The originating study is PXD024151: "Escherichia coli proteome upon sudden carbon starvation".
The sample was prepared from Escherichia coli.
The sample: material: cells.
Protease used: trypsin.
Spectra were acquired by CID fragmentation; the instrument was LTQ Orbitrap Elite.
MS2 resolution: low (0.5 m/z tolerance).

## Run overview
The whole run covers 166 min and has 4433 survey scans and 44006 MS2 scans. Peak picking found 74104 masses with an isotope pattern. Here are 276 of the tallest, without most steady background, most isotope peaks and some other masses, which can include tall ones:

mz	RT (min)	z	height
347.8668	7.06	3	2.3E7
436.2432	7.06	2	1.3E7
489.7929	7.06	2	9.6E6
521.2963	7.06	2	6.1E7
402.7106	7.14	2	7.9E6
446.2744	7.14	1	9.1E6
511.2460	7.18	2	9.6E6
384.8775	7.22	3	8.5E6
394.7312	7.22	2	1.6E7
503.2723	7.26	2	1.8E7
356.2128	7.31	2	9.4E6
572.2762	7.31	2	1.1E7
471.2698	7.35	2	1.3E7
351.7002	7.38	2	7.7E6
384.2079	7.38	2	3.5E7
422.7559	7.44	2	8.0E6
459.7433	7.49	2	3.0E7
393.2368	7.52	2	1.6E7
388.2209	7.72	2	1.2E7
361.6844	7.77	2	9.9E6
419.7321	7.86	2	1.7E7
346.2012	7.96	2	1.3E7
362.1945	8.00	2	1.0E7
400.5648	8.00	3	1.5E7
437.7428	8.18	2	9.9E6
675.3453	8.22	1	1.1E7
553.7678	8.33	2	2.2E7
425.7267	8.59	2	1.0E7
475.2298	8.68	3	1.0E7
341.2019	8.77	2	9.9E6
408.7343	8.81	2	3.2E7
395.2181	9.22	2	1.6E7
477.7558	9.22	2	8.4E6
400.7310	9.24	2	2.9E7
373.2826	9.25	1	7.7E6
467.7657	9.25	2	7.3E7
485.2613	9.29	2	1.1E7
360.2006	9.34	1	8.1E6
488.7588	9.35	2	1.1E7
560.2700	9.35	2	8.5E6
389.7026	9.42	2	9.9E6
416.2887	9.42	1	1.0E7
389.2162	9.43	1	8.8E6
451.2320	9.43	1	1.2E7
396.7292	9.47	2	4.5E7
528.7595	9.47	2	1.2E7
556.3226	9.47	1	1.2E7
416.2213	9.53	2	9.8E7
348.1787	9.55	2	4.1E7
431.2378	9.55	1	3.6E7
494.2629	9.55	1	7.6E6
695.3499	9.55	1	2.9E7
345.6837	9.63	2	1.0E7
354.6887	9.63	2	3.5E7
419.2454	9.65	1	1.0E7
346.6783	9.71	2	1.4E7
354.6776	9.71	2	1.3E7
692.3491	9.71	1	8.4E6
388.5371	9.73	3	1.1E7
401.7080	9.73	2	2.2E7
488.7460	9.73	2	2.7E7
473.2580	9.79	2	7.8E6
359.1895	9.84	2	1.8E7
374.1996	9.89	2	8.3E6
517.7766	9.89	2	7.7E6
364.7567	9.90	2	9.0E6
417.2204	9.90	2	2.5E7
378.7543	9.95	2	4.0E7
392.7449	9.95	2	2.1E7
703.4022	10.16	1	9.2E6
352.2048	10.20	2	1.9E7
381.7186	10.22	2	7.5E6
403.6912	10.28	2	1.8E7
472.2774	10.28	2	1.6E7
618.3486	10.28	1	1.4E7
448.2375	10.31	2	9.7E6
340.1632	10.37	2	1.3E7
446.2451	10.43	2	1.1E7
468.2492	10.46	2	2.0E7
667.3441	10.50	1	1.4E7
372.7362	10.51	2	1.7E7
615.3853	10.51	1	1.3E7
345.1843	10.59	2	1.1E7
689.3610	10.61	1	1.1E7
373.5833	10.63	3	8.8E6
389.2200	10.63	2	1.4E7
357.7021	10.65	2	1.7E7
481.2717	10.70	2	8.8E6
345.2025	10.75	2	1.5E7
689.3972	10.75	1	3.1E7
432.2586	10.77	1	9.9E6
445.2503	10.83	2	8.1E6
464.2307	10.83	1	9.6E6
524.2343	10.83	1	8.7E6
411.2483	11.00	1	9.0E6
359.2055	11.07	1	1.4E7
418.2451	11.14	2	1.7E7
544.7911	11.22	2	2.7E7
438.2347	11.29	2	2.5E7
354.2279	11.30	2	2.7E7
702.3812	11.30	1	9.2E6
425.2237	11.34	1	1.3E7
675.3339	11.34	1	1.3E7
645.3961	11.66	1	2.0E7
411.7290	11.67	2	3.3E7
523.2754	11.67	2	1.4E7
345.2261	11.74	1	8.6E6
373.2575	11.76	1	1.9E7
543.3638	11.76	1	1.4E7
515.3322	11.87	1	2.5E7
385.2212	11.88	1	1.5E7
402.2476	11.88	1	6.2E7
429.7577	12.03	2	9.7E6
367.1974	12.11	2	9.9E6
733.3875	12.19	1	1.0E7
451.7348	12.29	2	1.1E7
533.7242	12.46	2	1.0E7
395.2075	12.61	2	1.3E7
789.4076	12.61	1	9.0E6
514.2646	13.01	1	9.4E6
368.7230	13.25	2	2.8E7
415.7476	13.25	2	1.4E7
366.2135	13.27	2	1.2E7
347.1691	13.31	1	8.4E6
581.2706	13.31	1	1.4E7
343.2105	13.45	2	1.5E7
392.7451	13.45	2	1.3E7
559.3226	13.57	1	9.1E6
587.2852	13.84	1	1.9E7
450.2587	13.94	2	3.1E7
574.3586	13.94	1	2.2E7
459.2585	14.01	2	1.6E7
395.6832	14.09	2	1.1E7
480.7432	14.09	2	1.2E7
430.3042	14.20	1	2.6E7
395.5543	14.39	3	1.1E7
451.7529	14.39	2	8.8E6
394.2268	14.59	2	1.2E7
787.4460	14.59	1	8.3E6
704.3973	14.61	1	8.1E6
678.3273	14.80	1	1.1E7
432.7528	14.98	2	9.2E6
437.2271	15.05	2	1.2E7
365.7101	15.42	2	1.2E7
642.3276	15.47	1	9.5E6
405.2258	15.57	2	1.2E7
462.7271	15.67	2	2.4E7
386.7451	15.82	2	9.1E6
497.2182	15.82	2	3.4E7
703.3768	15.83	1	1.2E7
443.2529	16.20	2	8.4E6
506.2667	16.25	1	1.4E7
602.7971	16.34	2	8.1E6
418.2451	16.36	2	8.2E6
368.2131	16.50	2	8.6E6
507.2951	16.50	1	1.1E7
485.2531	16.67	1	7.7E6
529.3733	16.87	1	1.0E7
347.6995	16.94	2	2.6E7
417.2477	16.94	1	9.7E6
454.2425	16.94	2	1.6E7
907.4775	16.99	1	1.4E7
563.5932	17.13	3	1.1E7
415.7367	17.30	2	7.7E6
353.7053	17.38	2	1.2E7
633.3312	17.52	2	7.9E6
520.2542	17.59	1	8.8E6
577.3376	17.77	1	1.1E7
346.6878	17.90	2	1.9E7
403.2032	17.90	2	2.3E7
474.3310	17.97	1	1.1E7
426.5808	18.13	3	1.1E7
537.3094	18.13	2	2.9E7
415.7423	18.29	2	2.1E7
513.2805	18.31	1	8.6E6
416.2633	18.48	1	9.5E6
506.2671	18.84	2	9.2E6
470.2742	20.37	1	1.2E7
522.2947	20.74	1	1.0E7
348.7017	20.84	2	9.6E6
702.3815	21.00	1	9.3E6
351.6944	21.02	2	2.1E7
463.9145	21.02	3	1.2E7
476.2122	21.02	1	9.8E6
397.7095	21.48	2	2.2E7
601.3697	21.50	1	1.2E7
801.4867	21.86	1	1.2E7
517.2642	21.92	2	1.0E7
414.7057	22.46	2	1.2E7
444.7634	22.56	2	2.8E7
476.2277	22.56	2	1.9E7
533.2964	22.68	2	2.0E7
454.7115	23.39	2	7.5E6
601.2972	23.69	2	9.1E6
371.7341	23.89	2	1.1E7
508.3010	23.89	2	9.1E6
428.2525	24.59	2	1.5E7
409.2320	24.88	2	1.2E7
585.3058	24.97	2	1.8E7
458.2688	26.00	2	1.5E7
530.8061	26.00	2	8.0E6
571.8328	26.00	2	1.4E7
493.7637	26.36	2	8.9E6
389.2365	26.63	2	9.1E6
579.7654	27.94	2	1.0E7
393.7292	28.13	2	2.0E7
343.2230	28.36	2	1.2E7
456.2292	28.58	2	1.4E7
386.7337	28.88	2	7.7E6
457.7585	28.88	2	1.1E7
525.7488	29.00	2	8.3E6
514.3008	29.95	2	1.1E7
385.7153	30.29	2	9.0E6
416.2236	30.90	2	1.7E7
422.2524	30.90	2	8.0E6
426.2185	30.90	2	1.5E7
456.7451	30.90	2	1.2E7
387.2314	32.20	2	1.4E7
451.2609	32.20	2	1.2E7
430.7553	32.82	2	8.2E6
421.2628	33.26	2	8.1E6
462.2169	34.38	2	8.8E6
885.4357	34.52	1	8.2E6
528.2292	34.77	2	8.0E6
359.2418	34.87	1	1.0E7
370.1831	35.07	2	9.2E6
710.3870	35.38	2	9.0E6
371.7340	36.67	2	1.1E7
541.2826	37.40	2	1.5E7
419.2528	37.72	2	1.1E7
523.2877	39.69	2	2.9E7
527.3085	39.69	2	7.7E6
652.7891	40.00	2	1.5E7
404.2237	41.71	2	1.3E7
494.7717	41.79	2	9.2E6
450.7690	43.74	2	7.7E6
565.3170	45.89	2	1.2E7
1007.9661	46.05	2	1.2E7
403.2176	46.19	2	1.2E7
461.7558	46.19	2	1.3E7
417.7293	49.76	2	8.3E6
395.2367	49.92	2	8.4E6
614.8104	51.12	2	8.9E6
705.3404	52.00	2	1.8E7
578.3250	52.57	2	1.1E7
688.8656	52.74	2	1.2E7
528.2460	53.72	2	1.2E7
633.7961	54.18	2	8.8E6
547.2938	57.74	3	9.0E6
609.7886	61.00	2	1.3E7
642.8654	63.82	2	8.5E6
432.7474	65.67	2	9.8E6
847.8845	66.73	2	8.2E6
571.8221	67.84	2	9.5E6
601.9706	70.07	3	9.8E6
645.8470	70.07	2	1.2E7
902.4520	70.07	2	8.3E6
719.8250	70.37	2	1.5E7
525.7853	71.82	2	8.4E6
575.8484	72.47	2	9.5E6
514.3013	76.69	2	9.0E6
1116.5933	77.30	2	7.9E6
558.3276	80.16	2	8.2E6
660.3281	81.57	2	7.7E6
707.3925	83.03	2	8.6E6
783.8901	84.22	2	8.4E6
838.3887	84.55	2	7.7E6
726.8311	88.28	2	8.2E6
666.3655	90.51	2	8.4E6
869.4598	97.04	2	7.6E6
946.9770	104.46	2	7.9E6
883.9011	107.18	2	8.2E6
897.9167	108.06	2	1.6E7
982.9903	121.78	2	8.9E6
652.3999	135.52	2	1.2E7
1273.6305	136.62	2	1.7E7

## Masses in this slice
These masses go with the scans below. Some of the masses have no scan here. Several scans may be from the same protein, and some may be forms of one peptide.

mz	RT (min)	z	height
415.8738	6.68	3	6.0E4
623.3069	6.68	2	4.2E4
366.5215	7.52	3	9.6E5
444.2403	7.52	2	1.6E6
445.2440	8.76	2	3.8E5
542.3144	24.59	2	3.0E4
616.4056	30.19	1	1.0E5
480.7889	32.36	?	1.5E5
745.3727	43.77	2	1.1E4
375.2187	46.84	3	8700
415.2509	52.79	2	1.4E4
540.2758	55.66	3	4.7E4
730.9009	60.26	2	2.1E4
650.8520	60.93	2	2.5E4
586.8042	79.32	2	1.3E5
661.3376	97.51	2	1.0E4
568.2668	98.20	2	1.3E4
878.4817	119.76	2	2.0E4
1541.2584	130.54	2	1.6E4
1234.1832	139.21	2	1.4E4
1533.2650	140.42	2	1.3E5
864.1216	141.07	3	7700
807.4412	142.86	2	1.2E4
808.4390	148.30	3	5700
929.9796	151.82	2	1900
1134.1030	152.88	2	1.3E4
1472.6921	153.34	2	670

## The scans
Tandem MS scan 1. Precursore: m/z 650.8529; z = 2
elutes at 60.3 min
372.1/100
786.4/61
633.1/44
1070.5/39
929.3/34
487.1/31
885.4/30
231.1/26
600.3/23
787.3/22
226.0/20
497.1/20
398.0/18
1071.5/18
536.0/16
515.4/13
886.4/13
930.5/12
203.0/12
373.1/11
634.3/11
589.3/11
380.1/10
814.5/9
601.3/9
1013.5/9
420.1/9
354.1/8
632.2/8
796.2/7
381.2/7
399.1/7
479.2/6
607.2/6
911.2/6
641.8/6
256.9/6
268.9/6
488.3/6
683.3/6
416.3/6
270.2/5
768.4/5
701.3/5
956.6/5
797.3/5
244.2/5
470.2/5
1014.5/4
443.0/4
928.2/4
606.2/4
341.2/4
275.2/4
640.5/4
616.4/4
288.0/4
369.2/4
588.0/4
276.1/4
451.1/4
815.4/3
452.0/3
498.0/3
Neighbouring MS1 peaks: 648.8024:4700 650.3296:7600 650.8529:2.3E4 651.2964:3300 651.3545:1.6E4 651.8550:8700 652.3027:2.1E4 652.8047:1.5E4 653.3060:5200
Marked peaks: 275.2 = y2 +KK, 372.1 = y3 +P, 487.1 = y4 +D, 600.3 = y5 +L, 786.4 = y6 +W, 885.4 = y7 +V, 956.6 = y8 +A, 1013.5 = y9 +G, 1070.5 = y10 +G, 536.0 = y10^2, 231.1 = b2 +TE, 288.0 = b3 +G, 701.3 = b7, 814.5 = b8 +L, 929.3 = b9 +D, 354.1 = y3-18, 768.4 = y6-18, 270.2 = b3-18, 398.0 = b5-18, 497.1 = b6-18, 683.3 = b7-18, 911.2 = b9-18, 203.0 = a2, 641.8 = precursor-18^2, 373.1 = y3 iso1, 488.3 = y4 iso1, 498.0 = b6-18 iso1, 601.3 = y5 iso1, 787.3 = y6 iso1, 815.4 = b8 iso1, 886.4 = y7 iso1, 930.5 = b9 iso1, 1014.5 = y9 iso1, 1071.5 = y10 iso1
Best match: TEGGAVWLDPKK - 0.99

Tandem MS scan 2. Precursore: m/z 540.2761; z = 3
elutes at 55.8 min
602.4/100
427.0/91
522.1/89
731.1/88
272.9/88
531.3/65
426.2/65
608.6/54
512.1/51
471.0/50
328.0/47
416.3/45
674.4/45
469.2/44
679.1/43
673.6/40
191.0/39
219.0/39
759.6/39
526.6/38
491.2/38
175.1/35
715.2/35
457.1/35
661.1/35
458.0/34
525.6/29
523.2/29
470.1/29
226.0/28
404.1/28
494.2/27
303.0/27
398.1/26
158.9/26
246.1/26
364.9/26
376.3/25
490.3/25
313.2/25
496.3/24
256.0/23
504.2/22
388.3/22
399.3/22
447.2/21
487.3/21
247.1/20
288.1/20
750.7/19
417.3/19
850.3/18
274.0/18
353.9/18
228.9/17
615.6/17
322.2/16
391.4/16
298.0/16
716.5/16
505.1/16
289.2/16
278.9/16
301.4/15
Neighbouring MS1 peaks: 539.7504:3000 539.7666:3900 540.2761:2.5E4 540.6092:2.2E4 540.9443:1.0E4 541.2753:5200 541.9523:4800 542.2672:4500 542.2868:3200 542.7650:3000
Marked peaks: 175.1 = y1 +R, 288.1 = y2 +I, 416.3 = y3 +K, 531.3 = y4 +D, 602.4 = y5 +A, 471.0 = y8^2 +PQL, 608.6 = y10^2 +M[+15.9949]Q, 731.1 = y12^2 +NM, 759.6 = y13^2 +G, 404.1 = b4
Best match: TGNMM[+15.9949]QPQLADKIR - 0.90; alternatively TGNM[+15.9949]MQPQLADKIR - 0.10
Localization is not certain.

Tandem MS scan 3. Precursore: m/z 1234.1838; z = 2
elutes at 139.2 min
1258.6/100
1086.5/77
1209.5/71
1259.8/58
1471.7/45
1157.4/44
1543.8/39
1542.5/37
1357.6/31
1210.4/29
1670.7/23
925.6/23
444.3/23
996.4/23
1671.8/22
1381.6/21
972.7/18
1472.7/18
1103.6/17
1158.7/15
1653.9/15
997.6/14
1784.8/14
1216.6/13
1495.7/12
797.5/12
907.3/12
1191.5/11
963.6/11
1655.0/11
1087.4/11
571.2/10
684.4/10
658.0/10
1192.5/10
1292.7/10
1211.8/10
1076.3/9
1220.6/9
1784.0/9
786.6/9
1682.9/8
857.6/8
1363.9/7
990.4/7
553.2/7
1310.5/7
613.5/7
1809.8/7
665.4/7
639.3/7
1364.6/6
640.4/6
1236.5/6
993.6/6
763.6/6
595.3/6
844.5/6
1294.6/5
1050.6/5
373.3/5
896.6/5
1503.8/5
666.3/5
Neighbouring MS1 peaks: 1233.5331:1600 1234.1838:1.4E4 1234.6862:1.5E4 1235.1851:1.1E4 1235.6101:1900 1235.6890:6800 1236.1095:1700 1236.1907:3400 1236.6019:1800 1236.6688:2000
Marked peaks: 373.3 = y3 +LLK, 444.3 = y4 +A, 857.6 = y8, 1086.5 = y10 +ND, 1157.4 = y11 +A, 1258.6 = y12 +T, 1357.6 = y13 +V, 1471.7 = y14 +N, 1542.5 = y15 +A, 1670.7 = y16 +Q, 571.2 = b6, 684.4 = b7 +L, 797.5 = b8 +L, 925.6 = b9 +Q, 996.4 = b10 +A, 1209.5 = b12 +NV, 1310.5 = b13 +T, 1381.6 = b14 +A, 1495.7 = b15 +N, 1809.8 = b18 +DAQ, 553.2 = b6-18, 1191.5 = b12-18, 997.6 = b10 iso1, 1087.4 = y10 iso1, 1192.5 = b12-18 iso1, 1210.4 = b12 iso1, 1472.7 = y14 iso1, 1671.8 = y16 iso1
Best match: ALADTVLLQANVTANDAQDVALLK - 0.99

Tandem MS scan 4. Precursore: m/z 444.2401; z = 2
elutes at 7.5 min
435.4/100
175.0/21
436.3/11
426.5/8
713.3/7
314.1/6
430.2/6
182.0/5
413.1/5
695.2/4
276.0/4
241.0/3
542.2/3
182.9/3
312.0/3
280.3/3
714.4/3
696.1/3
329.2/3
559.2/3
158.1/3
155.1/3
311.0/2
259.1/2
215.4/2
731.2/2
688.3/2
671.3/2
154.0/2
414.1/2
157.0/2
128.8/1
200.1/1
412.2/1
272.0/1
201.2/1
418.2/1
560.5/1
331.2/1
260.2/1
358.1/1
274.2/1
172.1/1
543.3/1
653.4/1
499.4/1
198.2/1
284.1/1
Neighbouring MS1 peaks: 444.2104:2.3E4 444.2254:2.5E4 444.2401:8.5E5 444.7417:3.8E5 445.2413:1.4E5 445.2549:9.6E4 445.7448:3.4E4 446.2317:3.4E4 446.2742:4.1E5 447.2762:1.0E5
Marked peaks: 175.0 = y1 +R, 430.2 = y3 +VR, 559.2 = y4 +E, 280.3 = y4^2, 688.3 = y5 +E, 329.2 = b3 +QAE, 713.3 = b6 +EVR, 158.1 = y1-17, 314.1 = y2-17, 542.2 = y4-17, 671.3 = y5-17, 182.0 = b2-18, 311.0 = b3-18, 312.0 = b3-17, 695.2 = b6-18, 435.4 = precursor-18^2, 543.3 = y4-17 iso1, 714.4 = b6 iso1
Best match: QAEEVRR - 0.99

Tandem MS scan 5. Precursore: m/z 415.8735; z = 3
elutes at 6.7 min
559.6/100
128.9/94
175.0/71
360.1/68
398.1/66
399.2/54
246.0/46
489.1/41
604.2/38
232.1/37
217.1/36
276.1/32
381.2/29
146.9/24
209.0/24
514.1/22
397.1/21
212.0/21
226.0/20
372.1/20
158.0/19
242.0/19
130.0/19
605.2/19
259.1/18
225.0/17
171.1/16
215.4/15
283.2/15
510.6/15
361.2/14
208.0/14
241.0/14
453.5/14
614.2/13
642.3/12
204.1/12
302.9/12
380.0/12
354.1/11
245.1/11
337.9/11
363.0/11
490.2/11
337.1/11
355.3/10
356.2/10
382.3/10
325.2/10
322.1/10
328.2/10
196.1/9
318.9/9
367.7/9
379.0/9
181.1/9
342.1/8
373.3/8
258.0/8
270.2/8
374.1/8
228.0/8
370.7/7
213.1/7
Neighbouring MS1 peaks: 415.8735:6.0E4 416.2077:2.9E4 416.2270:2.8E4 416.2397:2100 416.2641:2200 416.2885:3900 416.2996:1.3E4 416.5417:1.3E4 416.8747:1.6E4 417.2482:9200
Marked peaks: 175.0 = y1 +R, 232.1 = y2 +G, 360.1 = y3 +Q, 489.1 = y4 +E, 604.2 = y5 +D, 453.5 = y8^2 +ACK, 510.6 = y9^2 +N, 559.6 = y10^2 +P, 226.0 = b2 +KP, 514.1 = b5 +NAC, 642.3 = b6 +K, 379.0 = b7^2 +D, 158.0 = y1-17, 342.1 = y3-18, 208.0 = b2-18, 322.1 = b3-18 or b6^2, 361.2 = y3 iso1, 490.2 = y4 iso1, 605.2 = y5 iso1
Best match: KPNACKDEQGR - 0.99

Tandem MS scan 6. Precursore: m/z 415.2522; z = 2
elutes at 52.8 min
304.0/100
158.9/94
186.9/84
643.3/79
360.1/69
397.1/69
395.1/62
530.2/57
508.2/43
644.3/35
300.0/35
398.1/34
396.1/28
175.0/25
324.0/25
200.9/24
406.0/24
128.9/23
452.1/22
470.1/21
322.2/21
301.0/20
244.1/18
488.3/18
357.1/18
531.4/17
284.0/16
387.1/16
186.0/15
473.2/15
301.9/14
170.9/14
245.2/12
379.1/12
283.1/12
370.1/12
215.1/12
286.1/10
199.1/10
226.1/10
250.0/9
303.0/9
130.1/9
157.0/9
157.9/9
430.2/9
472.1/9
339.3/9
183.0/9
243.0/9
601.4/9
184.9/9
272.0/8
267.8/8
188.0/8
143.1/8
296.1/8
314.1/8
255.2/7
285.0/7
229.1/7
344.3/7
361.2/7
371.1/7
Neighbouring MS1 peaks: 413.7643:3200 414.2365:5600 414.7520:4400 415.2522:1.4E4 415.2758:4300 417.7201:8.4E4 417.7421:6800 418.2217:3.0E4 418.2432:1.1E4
Marked peaks: 175.0 = y1 +R, 303.0 = y2 +Q, 360.1 = y3 +G, 473.2 = y4 +I, 530.2 = y5 +G, 643.3 = y6 +L, 322.2 = y6^2, 186.9 = b2 +SV, 300.0 = b3 +L, 357.1 = b4 +G, 470.1 = b5 +I, 157.0 = y1-18, 452.1 = b5-18, 158.9 = a2, 272.0 = a3, 406.0 = precursor-18^2, 361.2 = y3 iso1, 531.4 = y5 iso1, 644.3 = y6 iso1
Best match: SVLGIGQR - 0.99

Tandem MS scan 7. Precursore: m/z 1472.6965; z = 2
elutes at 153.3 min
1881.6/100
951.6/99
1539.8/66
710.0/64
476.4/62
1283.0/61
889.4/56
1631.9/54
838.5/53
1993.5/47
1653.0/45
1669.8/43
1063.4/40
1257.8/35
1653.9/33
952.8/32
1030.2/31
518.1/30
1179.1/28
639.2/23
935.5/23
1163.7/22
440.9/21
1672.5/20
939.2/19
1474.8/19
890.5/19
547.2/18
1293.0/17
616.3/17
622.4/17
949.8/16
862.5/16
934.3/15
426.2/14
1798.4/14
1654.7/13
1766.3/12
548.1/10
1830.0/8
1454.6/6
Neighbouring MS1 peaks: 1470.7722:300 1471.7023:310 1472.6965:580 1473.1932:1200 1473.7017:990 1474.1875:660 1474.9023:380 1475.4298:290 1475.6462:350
Marked peaks: 476.4 = y4, 547.2 = y5 +A, 862.5 = y8 +DAE, 1163.7 = y11 +GML, 639.2 = b6, 838.5 = b8 +AQ, 951.6 = b9 +I, 622.4 = b6-17, 1293.0 = b12 or y12, 1653.0 = y15 or b15, 952.8 = b9 iso1
Best match: [-17.0265]-QQVENGAQIIDINMDEGMLDAEAAMVR - 0.90

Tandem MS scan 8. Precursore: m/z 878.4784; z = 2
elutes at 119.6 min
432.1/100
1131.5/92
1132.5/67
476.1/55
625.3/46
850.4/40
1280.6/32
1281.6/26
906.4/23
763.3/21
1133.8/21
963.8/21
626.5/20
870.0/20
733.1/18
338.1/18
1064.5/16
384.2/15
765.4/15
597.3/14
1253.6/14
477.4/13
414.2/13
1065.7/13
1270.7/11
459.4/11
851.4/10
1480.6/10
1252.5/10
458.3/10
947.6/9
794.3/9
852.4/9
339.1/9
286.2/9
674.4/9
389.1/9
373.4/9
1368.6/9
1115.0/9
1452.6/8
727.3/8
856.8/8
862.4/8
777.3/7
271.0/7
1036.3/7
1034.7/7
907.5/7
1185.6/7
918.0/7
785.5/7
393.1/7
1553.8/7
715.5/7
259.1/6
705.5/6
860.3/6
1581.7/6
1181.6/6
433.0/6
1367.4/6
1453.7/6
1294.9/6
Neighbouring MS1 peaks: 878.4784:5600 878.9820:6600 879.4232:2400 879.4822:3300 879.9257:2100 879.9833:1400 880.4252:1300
Marked peaks: 389.1 = y3 +ITR, 476.1 = y4 +S, 763.3 = y7 +ASE, 850.4 = y8 +S, 1131.5 = y11 +PAI, 338.1 = b3 +[-17.0265]-QLL, 625.3 = b5 +MR, 906.4 = b8 +PAI, 1064.5 = b10 +SA, 1280.6 = b12 +SE, 1480.6 = b14 +SI, 1581.7 = b15 +T, 259.1 = y2-17, 458.3 = y4-18, 705.5 = b6-17, 597.3 = a5, 765.4 = a7, 1553.8 = a15, 626.5 = b5 iso1, 851.4 = y8 iso1, 907.5 = b8 iso1, 1132.5 = y11 iso1, 1281.6 = b12 iso1
Best match: [-17.0265]-QLLMRPAISASESITR - 0.99

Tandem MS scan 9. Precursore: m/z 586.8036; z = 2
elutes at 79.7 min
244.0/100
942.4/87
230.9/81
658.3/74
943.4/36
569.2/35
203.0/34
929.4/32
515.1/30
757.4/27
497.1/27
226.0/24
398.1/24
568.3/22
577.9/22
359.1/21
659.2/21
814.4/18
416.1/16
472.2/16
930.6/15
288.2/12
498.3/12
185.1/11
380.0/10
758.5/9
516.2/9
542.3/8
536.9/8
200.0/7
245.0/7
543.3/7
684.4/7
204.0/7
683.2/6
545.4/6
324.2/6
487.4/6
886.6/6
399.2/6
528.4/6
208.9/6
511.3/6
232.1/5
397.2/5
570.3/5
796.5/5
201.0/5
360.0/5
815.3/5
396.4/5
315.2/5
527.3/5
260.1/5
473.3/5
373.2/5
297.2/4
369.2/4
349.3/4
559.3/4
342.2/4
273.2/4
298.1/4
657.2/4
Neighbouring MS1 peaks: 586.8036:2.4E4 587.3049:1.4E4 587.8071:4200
Compared with scan 1, the neutral mass is about 128.10 Da lighter. Recurring here: that scan's b2, b3, b8 and b9. Moved by the same mass: scan 1's y3 to 244.0 (y2 here), y4 to 359.1 (y3 here), y5 to 472.2 (y4 here), y6 to 658.3 (y5 here), y7 to 757.4 (y6 here).
Marked peaks: 244.0 = y2 +PK, 359.1 = y3 +D, 472.2 = y4 +L, 658.3 = y5 +W, 757.4 = y6 +V, 942.4 = y9 +GGA, 230.9 = b2 +TE, 288.2 = b3 +G, 416.1 = b5 +GA, 515.1 = b6 +V, 814.4 = b8 +WL, 929.4 = b9 +D, 226.0 = y2-18, 398.1 = b5-18, 497.1 = b6-18, 683.2 = b7-18, 203.0 = a2, 260.1 = a3, 577.9 = precursor-18^2, 360.0 = y3 iso1, 399.2 = b5-18 iso1, 473.3 = y4 iso1, 498.3 = b6-18 iso1, 516.2 = b6 iso1, 659.2 = y5 iso1, 758.5 = y6 iso1, 815.3 = b8 iso1, 943.4 = y9 iso1
Best match: TEGGAVWLDPK - 0.99

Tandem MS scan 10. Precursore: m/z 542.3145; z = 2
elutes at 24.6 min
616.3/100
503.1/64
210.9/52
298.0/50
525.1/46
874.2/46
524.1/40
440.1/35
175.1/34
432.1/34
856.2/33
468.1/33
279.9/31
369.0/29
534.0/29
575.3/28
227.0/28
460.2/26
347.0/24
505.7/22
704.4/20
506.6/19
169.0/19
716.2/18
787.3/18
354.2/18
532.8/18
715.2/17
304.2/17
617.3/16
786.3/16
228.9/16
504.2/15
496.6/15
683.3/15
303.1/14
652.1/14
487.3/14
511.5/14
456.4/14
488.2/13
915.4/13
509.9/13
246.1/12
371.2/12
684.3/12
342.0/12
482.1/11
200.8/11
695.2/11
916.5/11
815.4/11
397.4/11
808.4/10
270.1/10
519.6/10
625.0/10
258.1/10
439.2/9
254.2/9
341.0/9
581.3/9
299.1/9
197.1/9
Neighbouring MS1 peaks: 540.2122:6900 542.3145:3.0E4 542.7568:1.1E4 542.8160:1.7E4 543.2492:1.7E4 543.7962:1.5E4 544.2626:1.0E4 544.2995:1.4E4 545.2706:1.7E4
Marked peaks: 175.1 = y1 +R, 432.1 = y3 +KE, 503.1 = y4 +A, 616.3 = y5 +I, 715.2 = y6 +V, 786.3 = y7 +A, 915.4 = y8 +E, 169.0 = b2 +AP, 298.0 = b3 +E, 369.0 = b4 +A, 468.1 = b5 +V, 581.3 = b6 +I, 279.9 = b3-18, 341.0 = a4, 504.2 = y4 iso1, 617.3 = y5 iso1
Best match: APEAVIAKER - 0.99

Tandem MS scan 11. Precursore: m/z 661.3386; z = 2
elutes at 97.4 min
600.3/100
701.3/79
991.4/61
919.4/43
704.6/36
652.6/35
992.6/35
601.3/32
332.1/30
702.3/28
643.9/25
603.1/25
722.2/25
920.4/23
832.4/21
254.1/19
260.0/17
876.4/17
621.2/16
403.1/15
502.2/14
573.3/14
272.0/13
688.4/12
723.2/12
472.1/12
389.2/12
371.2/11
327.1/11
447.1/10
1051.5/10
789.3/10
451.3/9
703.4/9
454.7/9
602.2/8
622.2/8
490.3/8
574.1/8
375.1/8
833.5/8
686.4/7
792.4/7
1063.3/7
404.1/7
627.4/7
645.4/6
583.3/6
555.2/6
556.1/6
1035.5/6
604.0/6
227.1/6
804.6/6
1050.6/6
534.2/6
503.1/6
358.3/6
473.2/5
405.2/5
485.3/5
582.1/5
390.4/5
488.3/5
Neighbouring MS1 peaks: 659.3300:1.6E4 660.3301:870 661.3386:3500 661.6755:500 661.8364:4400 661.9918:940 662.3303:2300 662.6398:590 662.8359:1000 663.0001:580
Marked peaks: 600.3 = y5, 701.3 = y6 +T, 832.4 = y7 +M, 919.4 = y8 +S, 403.1 = b4, 490.3 = b5 +S, 621.2 = b6 +M, 722.2 = b7 +T, 485.3 = y4-18, 583.3 = y5-17, 254.1 = b3-18, 603.1 = b6-18, 375.1 = a4, 272.0 = b3 or y2-17, 652.6 = precursor-18^2, 601.3 = y5 iso1, 604.0 = b6-18 iso1, 622.2 = b6 iso1, 702.3 = y6 iso1, 723.2 = b7 iso1, 833.5 = y7 iso1
Best match: ASLMSMTPTLNR - 0.99

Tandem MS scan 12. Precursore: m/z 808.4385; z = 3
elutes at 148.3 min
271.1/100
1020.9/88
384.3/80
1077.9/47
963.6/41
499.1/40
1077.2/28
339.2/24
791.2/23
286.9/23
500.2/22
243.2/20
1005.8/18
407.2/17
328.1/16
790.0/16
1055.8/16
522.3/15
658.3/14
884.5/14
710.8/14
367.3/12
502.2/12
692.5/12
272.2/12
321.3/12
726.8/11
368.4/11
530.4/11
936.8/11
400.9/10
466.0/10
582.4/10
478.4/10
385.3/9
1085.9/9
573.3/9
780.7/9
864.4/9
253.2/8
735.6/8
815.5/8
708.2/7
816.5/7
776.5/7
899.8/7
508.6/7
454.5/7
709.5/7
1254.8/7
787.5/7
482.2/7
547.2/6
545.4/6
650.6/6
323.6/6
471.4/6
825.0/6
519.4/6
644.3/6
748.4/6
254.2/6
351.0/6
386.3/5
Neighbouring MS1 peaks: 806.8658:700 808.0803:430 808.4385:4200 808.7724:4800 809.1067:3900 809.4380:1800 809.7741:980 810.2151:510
Marked peaks: 545.4 = y4, 658.3 = y5 +L, 787.5 = y6 +E, 884.5 = y7 +P, 1254.8 = y11, 1020.9 = y18^2, 1077.2 = y19^2 +I, 271.1 = b3 +GNV, 384.3 = b4 +I, 499.1 = b5 +D, 709.5 = b7 +PL, 478.4 = b9^2 +DM, 253.2 = b3-18, 482.2 = b5-17, 243.2 = a3, 385.3 = b4 iso1
Best match: GNVIDPLDMVDGISLPELLEKR - 0.90

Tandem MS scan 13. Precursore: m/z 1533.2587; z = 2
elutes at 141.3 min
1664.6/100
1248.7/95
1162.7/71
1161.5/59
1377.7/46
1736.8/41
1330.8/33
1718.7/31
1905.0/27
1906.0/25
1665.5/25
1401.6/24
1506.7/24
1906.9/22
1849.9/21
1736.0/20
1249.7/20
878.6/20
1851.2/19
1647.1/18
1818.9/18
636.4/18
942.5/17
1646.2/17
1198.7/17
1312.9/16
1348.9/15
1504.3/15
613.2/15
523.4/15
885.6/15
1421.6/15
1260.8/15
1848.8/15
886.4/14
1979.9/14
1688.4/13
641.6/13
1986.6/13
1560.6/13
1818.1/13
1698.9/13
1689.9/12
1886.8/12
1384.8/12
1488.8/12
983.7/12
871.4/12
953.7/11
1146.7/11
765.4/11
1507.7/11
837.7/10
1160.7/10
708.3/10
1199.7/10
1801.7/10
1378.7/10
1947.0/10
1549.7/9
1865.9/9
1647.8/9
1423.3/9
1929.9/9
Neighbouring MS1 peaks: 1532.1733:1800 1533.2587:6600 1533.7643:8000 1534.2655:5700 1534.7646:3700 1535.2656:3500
Marked peaks: 523.4 = y4, 636.4 = y5 +L, 765.4 = y6 +E, 878.6 = y7 +I, 1161.5 = y10 +PGE, 1248.7 = y11 +S, 1377.7 = y12 +E, 1506.7 = y13 +E, 1664.6 = y15 +GT, 1736.0 = y16 +A, 1848.8 = y17 +L, 1979.9 = y18 +M, 613.2 = b8, 942.5 = b11 +VMV, 1330.8 = b15, 1401.6 = b16 +A, 1818.1 = b20, 1905.0 = b21 +S, 1647.8 = y15-17, 1718.7 = y16-17, 1488.8 = y13-18 or y30-18^2, 1249.7 = y11 iso1, 1378.7 = y12 iso1, 1507.7 = y13 iso1, 1665.5 = y15 iso1, 1906.0 = b21 iso1
Best match: AIAAGASAVMVGSMLAGTEESPGEIELYQGR - 0.90

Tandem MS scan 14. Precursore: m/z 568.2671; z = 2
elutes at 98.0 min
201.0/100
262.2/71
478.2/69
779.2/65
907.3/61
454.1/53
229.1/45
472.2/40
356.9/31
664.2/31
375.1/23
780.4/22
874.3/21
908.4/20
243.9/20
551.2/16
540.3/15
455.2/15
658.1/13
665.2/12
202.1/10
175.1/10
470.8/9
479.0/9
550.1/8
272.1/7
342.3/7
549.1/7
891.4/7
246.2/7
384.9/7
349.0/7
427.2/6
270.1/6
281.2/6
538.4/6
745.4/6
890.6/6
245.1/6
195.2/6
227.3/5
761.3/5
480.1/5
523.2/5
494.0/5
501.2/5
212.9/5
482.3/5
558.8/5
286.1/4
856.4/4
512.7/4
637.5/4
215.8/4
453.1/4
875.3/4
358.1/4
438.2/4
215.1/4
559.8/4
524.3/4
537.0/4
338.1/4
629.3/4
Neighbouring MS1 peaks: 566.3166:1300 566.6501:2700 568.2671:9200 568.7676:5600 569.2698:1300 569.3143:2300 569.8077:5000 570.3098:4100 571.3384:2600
Marked peaks: 175.1 = y1 +R, 262.2 = y2 +S, 375.1 = y3 +I, 478.2 = y4 +C, 664.2 = y5 +W, 779.2 = y6 +D, 907.3 = y7 +Q, 229.1 = b2 +DI, 356.9 = b3 +Q, 472.2 = b4 +D, 658.1 = b5 +W, 874.3 = b7 +CI, 243.9 = y2-18, 856.4 = b7-18, 201.0 = a2, 454.1 = y7^2 or b4-18, 479.0 = y4 iso1, 665.2 = y5 iso1, 780.4 = y6 iso1, 875.3 = b7 iso1, 908.4 = y7 iso1
Best match: DIQDWCISR - 0.99

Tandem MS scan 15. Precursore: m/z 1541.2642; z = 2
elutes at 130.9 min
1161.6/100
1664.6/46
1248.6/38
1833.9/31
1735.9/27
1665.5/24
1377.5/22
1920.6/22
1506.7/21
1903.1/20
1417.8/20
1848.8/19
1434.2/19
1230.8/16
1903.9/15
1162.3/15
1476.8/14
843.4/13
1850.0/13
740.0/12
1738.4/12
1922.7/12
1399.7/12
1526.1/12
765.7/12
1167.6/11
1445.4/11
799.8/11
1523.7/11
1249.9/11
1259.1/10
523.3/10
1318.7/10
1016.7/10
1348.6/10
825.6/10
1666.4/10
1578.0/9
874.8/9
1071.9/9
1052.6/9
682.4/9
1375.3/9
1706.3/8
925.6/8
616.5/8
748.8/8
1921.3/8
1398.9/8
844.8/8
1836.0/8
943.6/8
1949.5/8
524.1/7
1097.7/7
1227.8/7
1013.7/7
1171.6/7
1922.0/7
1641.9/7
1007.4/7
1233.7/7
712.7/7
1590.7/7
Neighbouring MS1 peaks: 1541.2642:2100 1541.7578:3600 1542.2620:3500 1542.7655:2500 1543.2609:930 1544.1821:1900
Against scan 13, the neutral mass is about 16.01 Da heavier. The peaks in common include that scan's y4, y10, y11, y12, y13, y15, y16 and y17. Moved by the same mass: scan 13's b16 to 1417.8, b20 to 1833.9, b21 to 1920.6.
Marked peaks: 523.3 = y4, 1007.4 = y8, 1161.6 = y10 +PG, 1248.6 = y11 +S, 1377.5 = y12 +E, 1506.7 = y13 +E, 1664.6 = y15 +GT, 1735.9 = y16 +A, 1848.8 = y17 +L, 712.7 = b9, 843.4 = b10 +M, 1233.7 = b14, 1417.8 = b16 +LA, 1833.9 = b20, 1920.6 = b21 +S, 1590.7 = y14-17, 1399.7 = b16-18, 1318.7 = a15, 1665.5 = y15 iso1, 1850.0 = y17 iso1
Best match: AIAAGASAVMVGSM[+15.9949]LAGTEESPGEIELYQGR - 0.85

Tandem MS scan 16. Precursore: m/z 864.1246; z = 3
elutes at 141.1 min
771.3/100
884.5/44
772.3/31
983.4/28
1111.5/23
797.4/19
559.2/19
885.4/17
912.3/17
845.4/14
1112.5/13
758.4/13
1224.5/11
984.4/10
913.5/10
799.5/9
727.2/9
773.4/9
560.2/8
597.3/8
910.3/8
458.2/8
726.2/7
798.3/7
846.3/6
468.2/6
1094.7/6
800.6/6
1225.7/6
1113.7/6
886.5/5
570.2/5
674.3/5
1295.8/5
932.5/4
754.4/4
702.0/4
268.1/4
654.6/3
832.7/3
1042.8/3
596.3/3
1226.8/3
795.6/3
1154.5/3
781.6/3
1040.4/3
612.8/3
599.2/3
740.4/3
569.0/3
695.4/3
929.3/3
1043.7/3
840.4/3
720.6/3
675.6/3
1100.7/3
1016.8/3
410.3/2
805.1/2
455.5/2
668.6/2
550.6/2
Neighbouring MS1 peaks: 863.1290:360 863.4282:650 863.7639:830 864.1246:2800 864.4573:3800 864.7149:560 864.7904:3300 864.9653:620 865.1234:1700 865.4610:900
Marked peaks: 458.2 = y3 +PWR, 559.2 = y4 +T, 674.3 = y5 +D, 771.3 = y6 +P, 884.5 = y7 +L, 983.4 = y8 +V, 268.1 = b2 +[-17.0265]-QR, 468.2 = b4 +AE, 597.3 = b5 +E, 726.2 = b6 +E, 797.4 = b7 +A, 912.3 = b8 +D, 1040.4 = b9 +K, 910.3 = b17^2, 845.4 = b16-17^2 or b16-18^2, 1111.5 = b10 or y9, 1224.5 = b11 or y10, 560.2 = y4 iso1, 772.3 = y6 iso1, 798.3 = b7 iso1, 885.4 = y7 iso1, 913.5 = b8 iso1, 984.4 = y8 iso1
Best match: [-17.0265]-QRAEEEADKAIAALQVLPDTPWR - 0.90

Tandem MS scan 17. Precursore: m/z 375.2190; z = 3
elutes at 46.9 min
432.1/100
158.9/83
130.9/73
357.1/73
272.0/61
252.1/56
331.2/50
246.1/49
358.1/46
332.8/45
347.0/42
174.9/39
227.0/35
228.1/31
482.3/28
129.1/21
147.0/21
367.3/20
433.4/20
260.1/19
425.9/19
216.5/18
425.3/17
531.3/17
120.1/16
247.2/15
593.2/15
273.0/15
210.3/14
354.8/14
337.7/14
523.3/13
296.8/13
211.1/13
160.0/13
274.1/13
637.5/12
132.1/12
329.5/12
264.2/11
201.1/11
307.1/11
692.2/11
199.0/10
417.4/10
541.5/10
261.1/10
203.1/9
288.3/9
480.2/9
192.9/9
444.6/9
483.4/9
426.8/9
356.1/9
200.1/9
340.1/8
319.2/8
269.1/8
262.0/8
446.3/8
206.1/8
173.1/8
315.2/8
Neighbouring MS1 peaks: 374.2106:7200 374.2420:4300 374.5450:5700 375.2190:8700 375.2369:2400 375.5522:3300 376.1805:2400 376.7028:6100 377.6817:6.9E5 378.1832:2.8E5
Marked peaks: 147.0 = y1 +K, 260.1 = y2 +L, 331.2 = y3 +A, 432.1 = y4 +T, 531.3 = y5 +V, 367.3 = y7^2 +TT, 593.2 = b5, 692.2 = b6 +V, 347.0 = b6^2
Best match: FDKTTVTALK - 0.99

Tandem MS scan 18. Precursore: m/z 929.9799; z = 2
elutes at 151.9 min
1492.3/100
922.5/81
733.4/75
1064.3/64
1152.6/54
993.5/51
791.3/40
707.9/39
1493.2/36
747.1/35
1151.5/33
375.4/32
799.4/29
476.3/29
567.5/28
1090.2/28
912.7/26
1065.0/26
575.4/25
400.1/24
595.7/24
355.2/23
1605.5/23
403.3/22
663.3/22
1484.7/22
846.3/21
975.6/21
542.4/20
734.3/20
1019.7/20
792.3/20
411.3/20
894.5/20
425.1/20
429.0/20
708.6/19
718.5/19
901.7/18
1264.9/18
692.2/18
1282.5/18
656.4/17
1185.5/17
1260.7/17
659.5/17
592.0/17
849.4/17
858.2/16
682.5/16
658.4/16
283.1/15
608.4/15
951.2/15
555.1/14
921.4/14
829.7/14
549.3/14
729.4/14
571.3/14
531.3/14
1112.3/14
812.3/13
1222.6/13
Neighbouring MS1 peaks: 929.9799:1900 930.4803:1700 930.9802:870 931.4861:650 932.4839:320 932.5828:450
Marked peaks: 375.4 = y3 +EAR, 476.3 = y4 +T, 575.4 = y5 +V, 791.3 = y7 +DT, 922.5 = y8 +M, 993.5 = y9 +A, 1064.3 = y10 +A, 1151.5 = y11 +S, 1264.9 = y12 +L, 747.1 = y14^2 +PM, 708.6 = b6, 1484.7 = b14, 658.4 = y6-18, 659.5 = y6-17, 975.6 = y9-18, 849.4 = b8-17, 567.5 = a5 or y11-18^2, 792.3 = y7 iso1
Best match: [+26.0157]-LNIPMLSAAMDTVTEAR - 0.80

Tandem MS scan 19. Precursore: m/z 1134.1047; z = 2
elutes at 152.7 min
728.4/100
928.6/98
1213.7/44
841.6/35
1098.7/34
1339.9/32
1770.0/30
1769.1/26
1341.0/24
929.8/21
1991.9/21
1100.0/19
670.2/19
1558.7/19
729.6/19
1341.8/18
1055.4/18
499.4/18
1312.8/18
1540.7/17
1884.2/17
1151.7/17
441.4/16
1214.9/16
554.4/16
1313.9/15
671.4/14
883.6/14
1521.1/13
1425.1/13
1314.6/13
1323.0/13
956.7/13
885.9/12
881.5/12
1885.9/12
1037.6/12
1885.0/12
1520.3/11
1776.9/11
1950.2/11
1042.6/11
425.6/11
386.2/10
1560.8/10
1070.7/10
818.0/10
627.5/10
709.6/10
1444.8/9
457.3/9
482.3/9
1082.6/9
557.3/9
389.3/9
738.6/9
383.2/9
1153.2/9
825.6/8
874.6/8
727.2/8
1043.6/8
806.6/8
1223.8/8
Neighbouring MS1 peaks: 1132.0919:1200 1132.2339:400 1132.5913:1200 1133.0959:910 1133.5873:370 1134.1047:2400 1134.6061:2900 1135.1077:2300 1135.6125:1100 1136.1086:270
Compared with scan 12, the neutral mass is about 156.10 Da lighter. Shared peaks include scan 12's b5 and b7. Moved by the same mass: that scan's y4 to 389.3 (y3 here), y7 to 728.4 (y6 here), y11 to 1098.7 (y10 here).
Marked peaks: 389.3 = y3 +LEK, 728.4 = y6 +PEL, 841.6 = y7 +L, 928.6 = y8 +S, 1098.7 = y10 +GI, 1213.7 = y11 +D, 1312.8 = y12 +V, 1558.7 = y14 +DM, 1769.1 = y16 +PL, 1884.2 = y17 +D, 499.4 = b5, 709.6 = b7 +PL, 1339.9 = b13, 1991.9 = b19, 482.3 = b5-17, 806.6 = b8-18, 1037.6 = b10-17, 1151.7 = b11-18, 729.6 = y6 iso1, 929.8 = y8 iso1, 1313.9 = y12 iso1, 1341.0 = b13 iso1, 1770.0 = y16 iso1
Best match: GNVIDPLDMVDGISLPELLEK - 0.99

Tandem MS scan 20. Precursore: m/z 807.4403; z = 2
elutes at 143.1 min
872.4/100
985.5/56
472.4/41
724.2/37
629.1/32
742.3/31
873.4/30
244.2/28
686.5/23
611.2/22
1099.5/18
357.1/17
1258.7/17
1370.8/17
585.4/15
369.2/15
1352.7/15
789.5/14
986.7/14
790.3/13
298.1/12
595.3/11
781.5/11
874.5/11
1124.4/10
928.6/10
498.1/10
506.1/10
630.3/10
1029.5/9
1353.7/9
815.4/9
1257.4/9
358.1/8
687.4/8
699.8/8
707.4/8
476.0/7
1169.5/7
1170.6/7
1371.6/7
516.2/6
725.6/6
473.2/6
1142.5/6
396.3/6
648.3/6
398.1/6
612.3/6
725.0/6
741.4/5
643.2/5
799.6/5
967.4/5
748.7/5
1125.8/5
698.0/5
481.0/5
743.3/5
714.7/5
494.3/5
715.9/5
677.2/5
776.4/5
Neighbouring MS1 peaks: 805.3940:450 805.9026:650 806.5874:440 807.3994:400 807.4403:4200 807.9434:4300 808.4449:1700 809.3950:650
Marked peaks: 244.2 = y2 +PK, 357.1 = y3 +L, 472.4 = y4 +D, 585.4 = y5 +L, 686.5 = y6 +T, 815.4 = y7 +E, 872.4 = y8 +G, 985.5 = y9 +L, 1169.5 = y11 +AI, 699.8 = y13^2 +VE, 516.2 = b5, 629.1 = b6 +I, 742.3 = b7 +L, 799.6 = b8 +G, 928.6 = b9 +E, 1029.5 = b10 +T, 1142.5 = b11 +L, 1257.4 = b12 +D, 1370.8 = b13 +L, 967.4 = y9-18, 298.1 = b3-18, 498.1 = b5-18, 611.2 = b6-18, 781.5 = b8-18, 1124.4 = b11-18, 1352.7 = b13-18, 473.2 = y4 iso1, 612.3 = b6-18 iso1, 687.4 = y6 iso1, 743.3 = b7 iso1, 873.4 = y8 iso1, 986.7 = y9 iso1, 1353.7 = b13-18 iso1, 1371.6 = b13 iso1
Best match: ESVEAILGETLDLPK - 0.99

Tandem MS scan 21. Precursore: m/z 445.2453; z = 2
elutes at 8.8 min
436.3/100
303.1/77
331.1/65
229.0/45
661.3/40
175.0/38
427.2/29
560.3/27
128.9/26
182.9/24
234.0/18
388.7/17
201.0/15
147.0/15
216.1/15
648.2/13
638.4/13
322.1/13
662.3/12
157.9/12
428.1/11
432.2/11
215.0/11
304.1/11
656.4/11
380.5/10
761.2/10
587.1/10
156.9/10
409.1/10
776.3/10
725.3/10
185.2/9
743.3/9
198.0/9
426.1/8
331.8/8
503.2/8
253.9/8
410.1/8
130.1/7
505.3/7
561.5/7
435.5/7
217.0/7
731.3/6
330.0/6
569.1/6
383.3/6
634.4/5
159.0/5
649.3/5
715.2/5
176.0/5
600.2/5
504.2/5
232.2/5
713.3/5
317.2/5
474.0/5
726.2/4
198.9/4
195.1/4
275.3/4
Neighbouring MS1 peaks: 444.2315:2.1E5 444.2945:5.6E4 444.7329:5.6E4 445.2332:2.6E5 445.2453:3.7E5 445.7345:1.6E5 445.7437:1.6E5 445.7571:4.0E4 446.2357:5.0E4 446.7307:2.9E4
Marked peaks: 175.0 = y1 +R, 303.1 = y2 +K, 432.2 = y3 +E, 503.2 = y4 +A, 560.3 = y5 +G, 661.3 = y6 +T, 331.1 = y6^2, 776.3 = y7 +D, 388.7 = y7^2, 229.0 = b2 +ID, 330.0 = b3 +T, 587.1 = b6 +GAE, 715.2 = b7 +K, 569.1 = b6-18, 201.0 = a2, 436.3 = precursor-18^2, 561.5 = y5 iso1, 662.3 = y6 iso1
Best match: IDTGAEKR - 0.99

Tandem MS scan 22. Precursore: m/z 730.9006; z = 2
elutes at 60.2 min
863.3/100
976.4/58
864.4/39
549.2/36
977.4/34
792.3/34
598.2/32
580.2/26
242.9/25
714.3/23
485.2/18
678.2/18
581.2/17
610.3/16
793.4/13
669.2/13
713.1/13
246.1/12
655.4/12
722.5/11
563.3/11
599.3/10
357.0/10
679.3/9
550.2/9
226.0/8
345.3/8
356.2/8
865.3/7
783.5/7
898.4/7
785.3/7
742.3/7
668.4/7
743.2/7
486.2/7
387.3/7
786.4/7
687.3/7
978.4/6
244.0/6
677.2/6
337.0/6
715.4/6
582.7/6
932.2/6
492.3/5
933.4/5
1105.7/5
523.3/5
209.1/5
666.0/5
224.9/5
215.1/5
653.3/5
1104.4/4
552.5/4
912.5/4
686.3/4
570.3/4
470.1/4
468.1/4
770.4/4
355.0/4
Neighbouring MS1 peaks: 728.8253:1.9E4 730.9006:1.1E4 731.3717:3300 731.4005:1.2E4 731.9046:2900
Marked peaks: 246.1 = y2 +AR, 549.2 = y5 +GFV, 678.2 = y6 +E, 792.3 = y7 +N, 863.3 = y8 +A, 976.4 = y9 +L, 1104.4 = y10 +K, 610.3 = y11^2 +N, 242.9 = b2 +IE, 357.0 = b3 +N, 485.2 = b4 +K, 598.2 = b5 +L, 669.2 = b6 +A, 912.5 = b8 +NE, 226.0 = b2-17, 468.1 = b4-17, 580.2 = b5-18, 215.1 = a2, 570.3 = a5, 486.2 = b4 iso1, 550.2 = y5 iso1, 599.3 = b5 iso1, 679.3 = y6 iso1, 793.4 = y7 iso1, 864.4 = y8 iso1, 977.4 = y9 iso1
Best match: IENKLANEGFVAR - 0.99

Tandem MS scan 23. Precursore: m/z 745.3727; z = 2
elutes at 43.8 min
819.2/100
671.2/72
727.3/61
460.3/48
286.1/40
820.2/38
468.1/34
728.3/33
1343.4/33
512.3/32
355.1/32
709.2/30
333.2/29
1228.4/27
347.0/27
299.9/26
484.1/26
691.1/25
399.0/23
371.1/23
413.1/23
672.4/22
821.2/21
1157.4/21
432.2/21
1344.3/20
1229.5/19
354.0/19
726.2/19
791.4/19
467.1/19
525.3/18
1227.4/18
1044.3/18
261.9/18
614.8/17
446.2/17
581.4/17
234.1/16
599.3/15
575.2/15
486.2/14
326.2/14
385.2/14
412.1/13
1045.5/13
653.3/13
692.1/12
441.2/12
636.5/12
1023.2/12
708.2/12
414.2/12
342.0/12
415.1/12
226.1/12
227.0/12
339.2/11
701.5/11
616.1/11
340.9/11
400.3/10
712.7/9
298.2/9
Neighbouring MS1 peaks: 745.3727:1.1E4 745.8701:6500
Marked peaks: 261.9 = y2 +DK, 333.2 = y3 +A, 446.2 = y4 +L, 671.2 = y6 +PQ, 400.3 = y7^2 +Q, 691.1 = b6, 819.2 = b7 +Q, 1044.3 = b9 +PQ, 1157.4 = b10 +L, 1228.4 = b11 +A, 614.8 = b11^2, 1343.4 = b12 +D, 412.1 = b4-17, 692.1 = b6 iso1, 820.2 = b7 iso1, 1045.5 = b9 iso1, 1229.5 = b11 iso1, 1344.3 = b12 iso1
Best match: RTGNMMQPQLADK - 0.99

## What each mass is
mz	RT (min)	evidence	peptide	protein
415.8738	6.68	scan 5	KPNACKDEQGR	guaB
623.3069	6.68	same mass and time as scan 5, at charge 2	KPNACKDEQGR	guaB
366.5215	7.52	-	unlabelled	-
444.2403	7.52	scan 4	QAEEVRR	guaB
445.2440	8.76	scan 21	IDTGAEKR	ahpF
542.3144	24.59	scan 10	APEAVIAKER	valS
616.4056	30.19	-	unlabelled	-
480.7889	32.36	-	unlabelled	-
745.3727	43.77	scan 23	RTGNMMQPQLADK	valS
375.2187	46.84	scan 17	FDKTTVTALK	hisD
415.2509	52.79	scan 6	SVLGIGQR	yqjE
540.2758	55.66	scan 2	TGNMM[+15.9949]QPQLADKIR (site uncertain)	valS
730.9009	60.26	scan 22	IENKLANEGFVAR	valS
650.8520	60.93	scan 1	TEGGAVWLDPKK	tyrS
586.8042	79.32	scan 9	TEGGAVWLDPK	tyrS
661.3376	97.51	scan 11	ASLMSMTPTLNR	malQ
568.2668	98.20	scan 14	DIQDWCISR	valS
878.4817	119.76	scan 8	[-17.0265]-QLLMRPAISASESITR	hisD
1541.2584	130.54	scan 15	AIAAGASAVMVGSM[+15.9949]LAGTEESPGEIELYQGR	guaB
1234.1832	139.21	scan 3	ALADTVLLQANVTANDAQDVALLK	dsbD
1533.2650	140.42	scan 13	AIAAGASAVMVGSMLAGTEESPGEIELYQGR	guaB
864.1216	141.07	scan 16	[-17.0265]-QRAEEEADKAIAALQVLPDTPWR	ispB
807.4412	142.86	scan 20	ESVEAILGETLDLPK	thrC
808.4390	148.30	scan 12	GNVIDPLDMVDGISLPELLEKR	valS
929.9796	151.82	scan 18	[+26.0157]-LNIPMLSAAMDTVTEAR (uncertain)	guaB, if the peptide is right
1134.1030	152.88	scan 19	GNVIDPLDMVDGISLPELLEK	valS
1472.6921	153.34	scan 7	[-17.0265]-QQVENGAQIIDINMDEGMLDAEAAMVR	metH

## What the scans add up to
- Scans 1 and 9: 2 peptides of Tyrosine--tRNA ligase (tyrS, P0AGK0). These scans cover residues 239-250 of its 424 residues.
- Scans 2, 10, 12, 14, 19, 22 and 23: 7 peptides of Valine--tRNA ligase (valS, P07118). These scans cover residues 419-427, 560-595 and 906-928 of its 951 residues.
- Scans 4, 5, 13 and 15: 3 peptides of Inosine-5'-monophosphate dehydrogenase (guaB, P0ADG8). These scans cover residues 79-85, 207-217 and 350-380 of its 488 residues. Scan 18 may belong here too.
- Scans 8 and 17: 2 peptides of Histidinol dehydrogenase (hisD, P06988). These scans cover residues 19-34 and 58-67 of its 434 residues.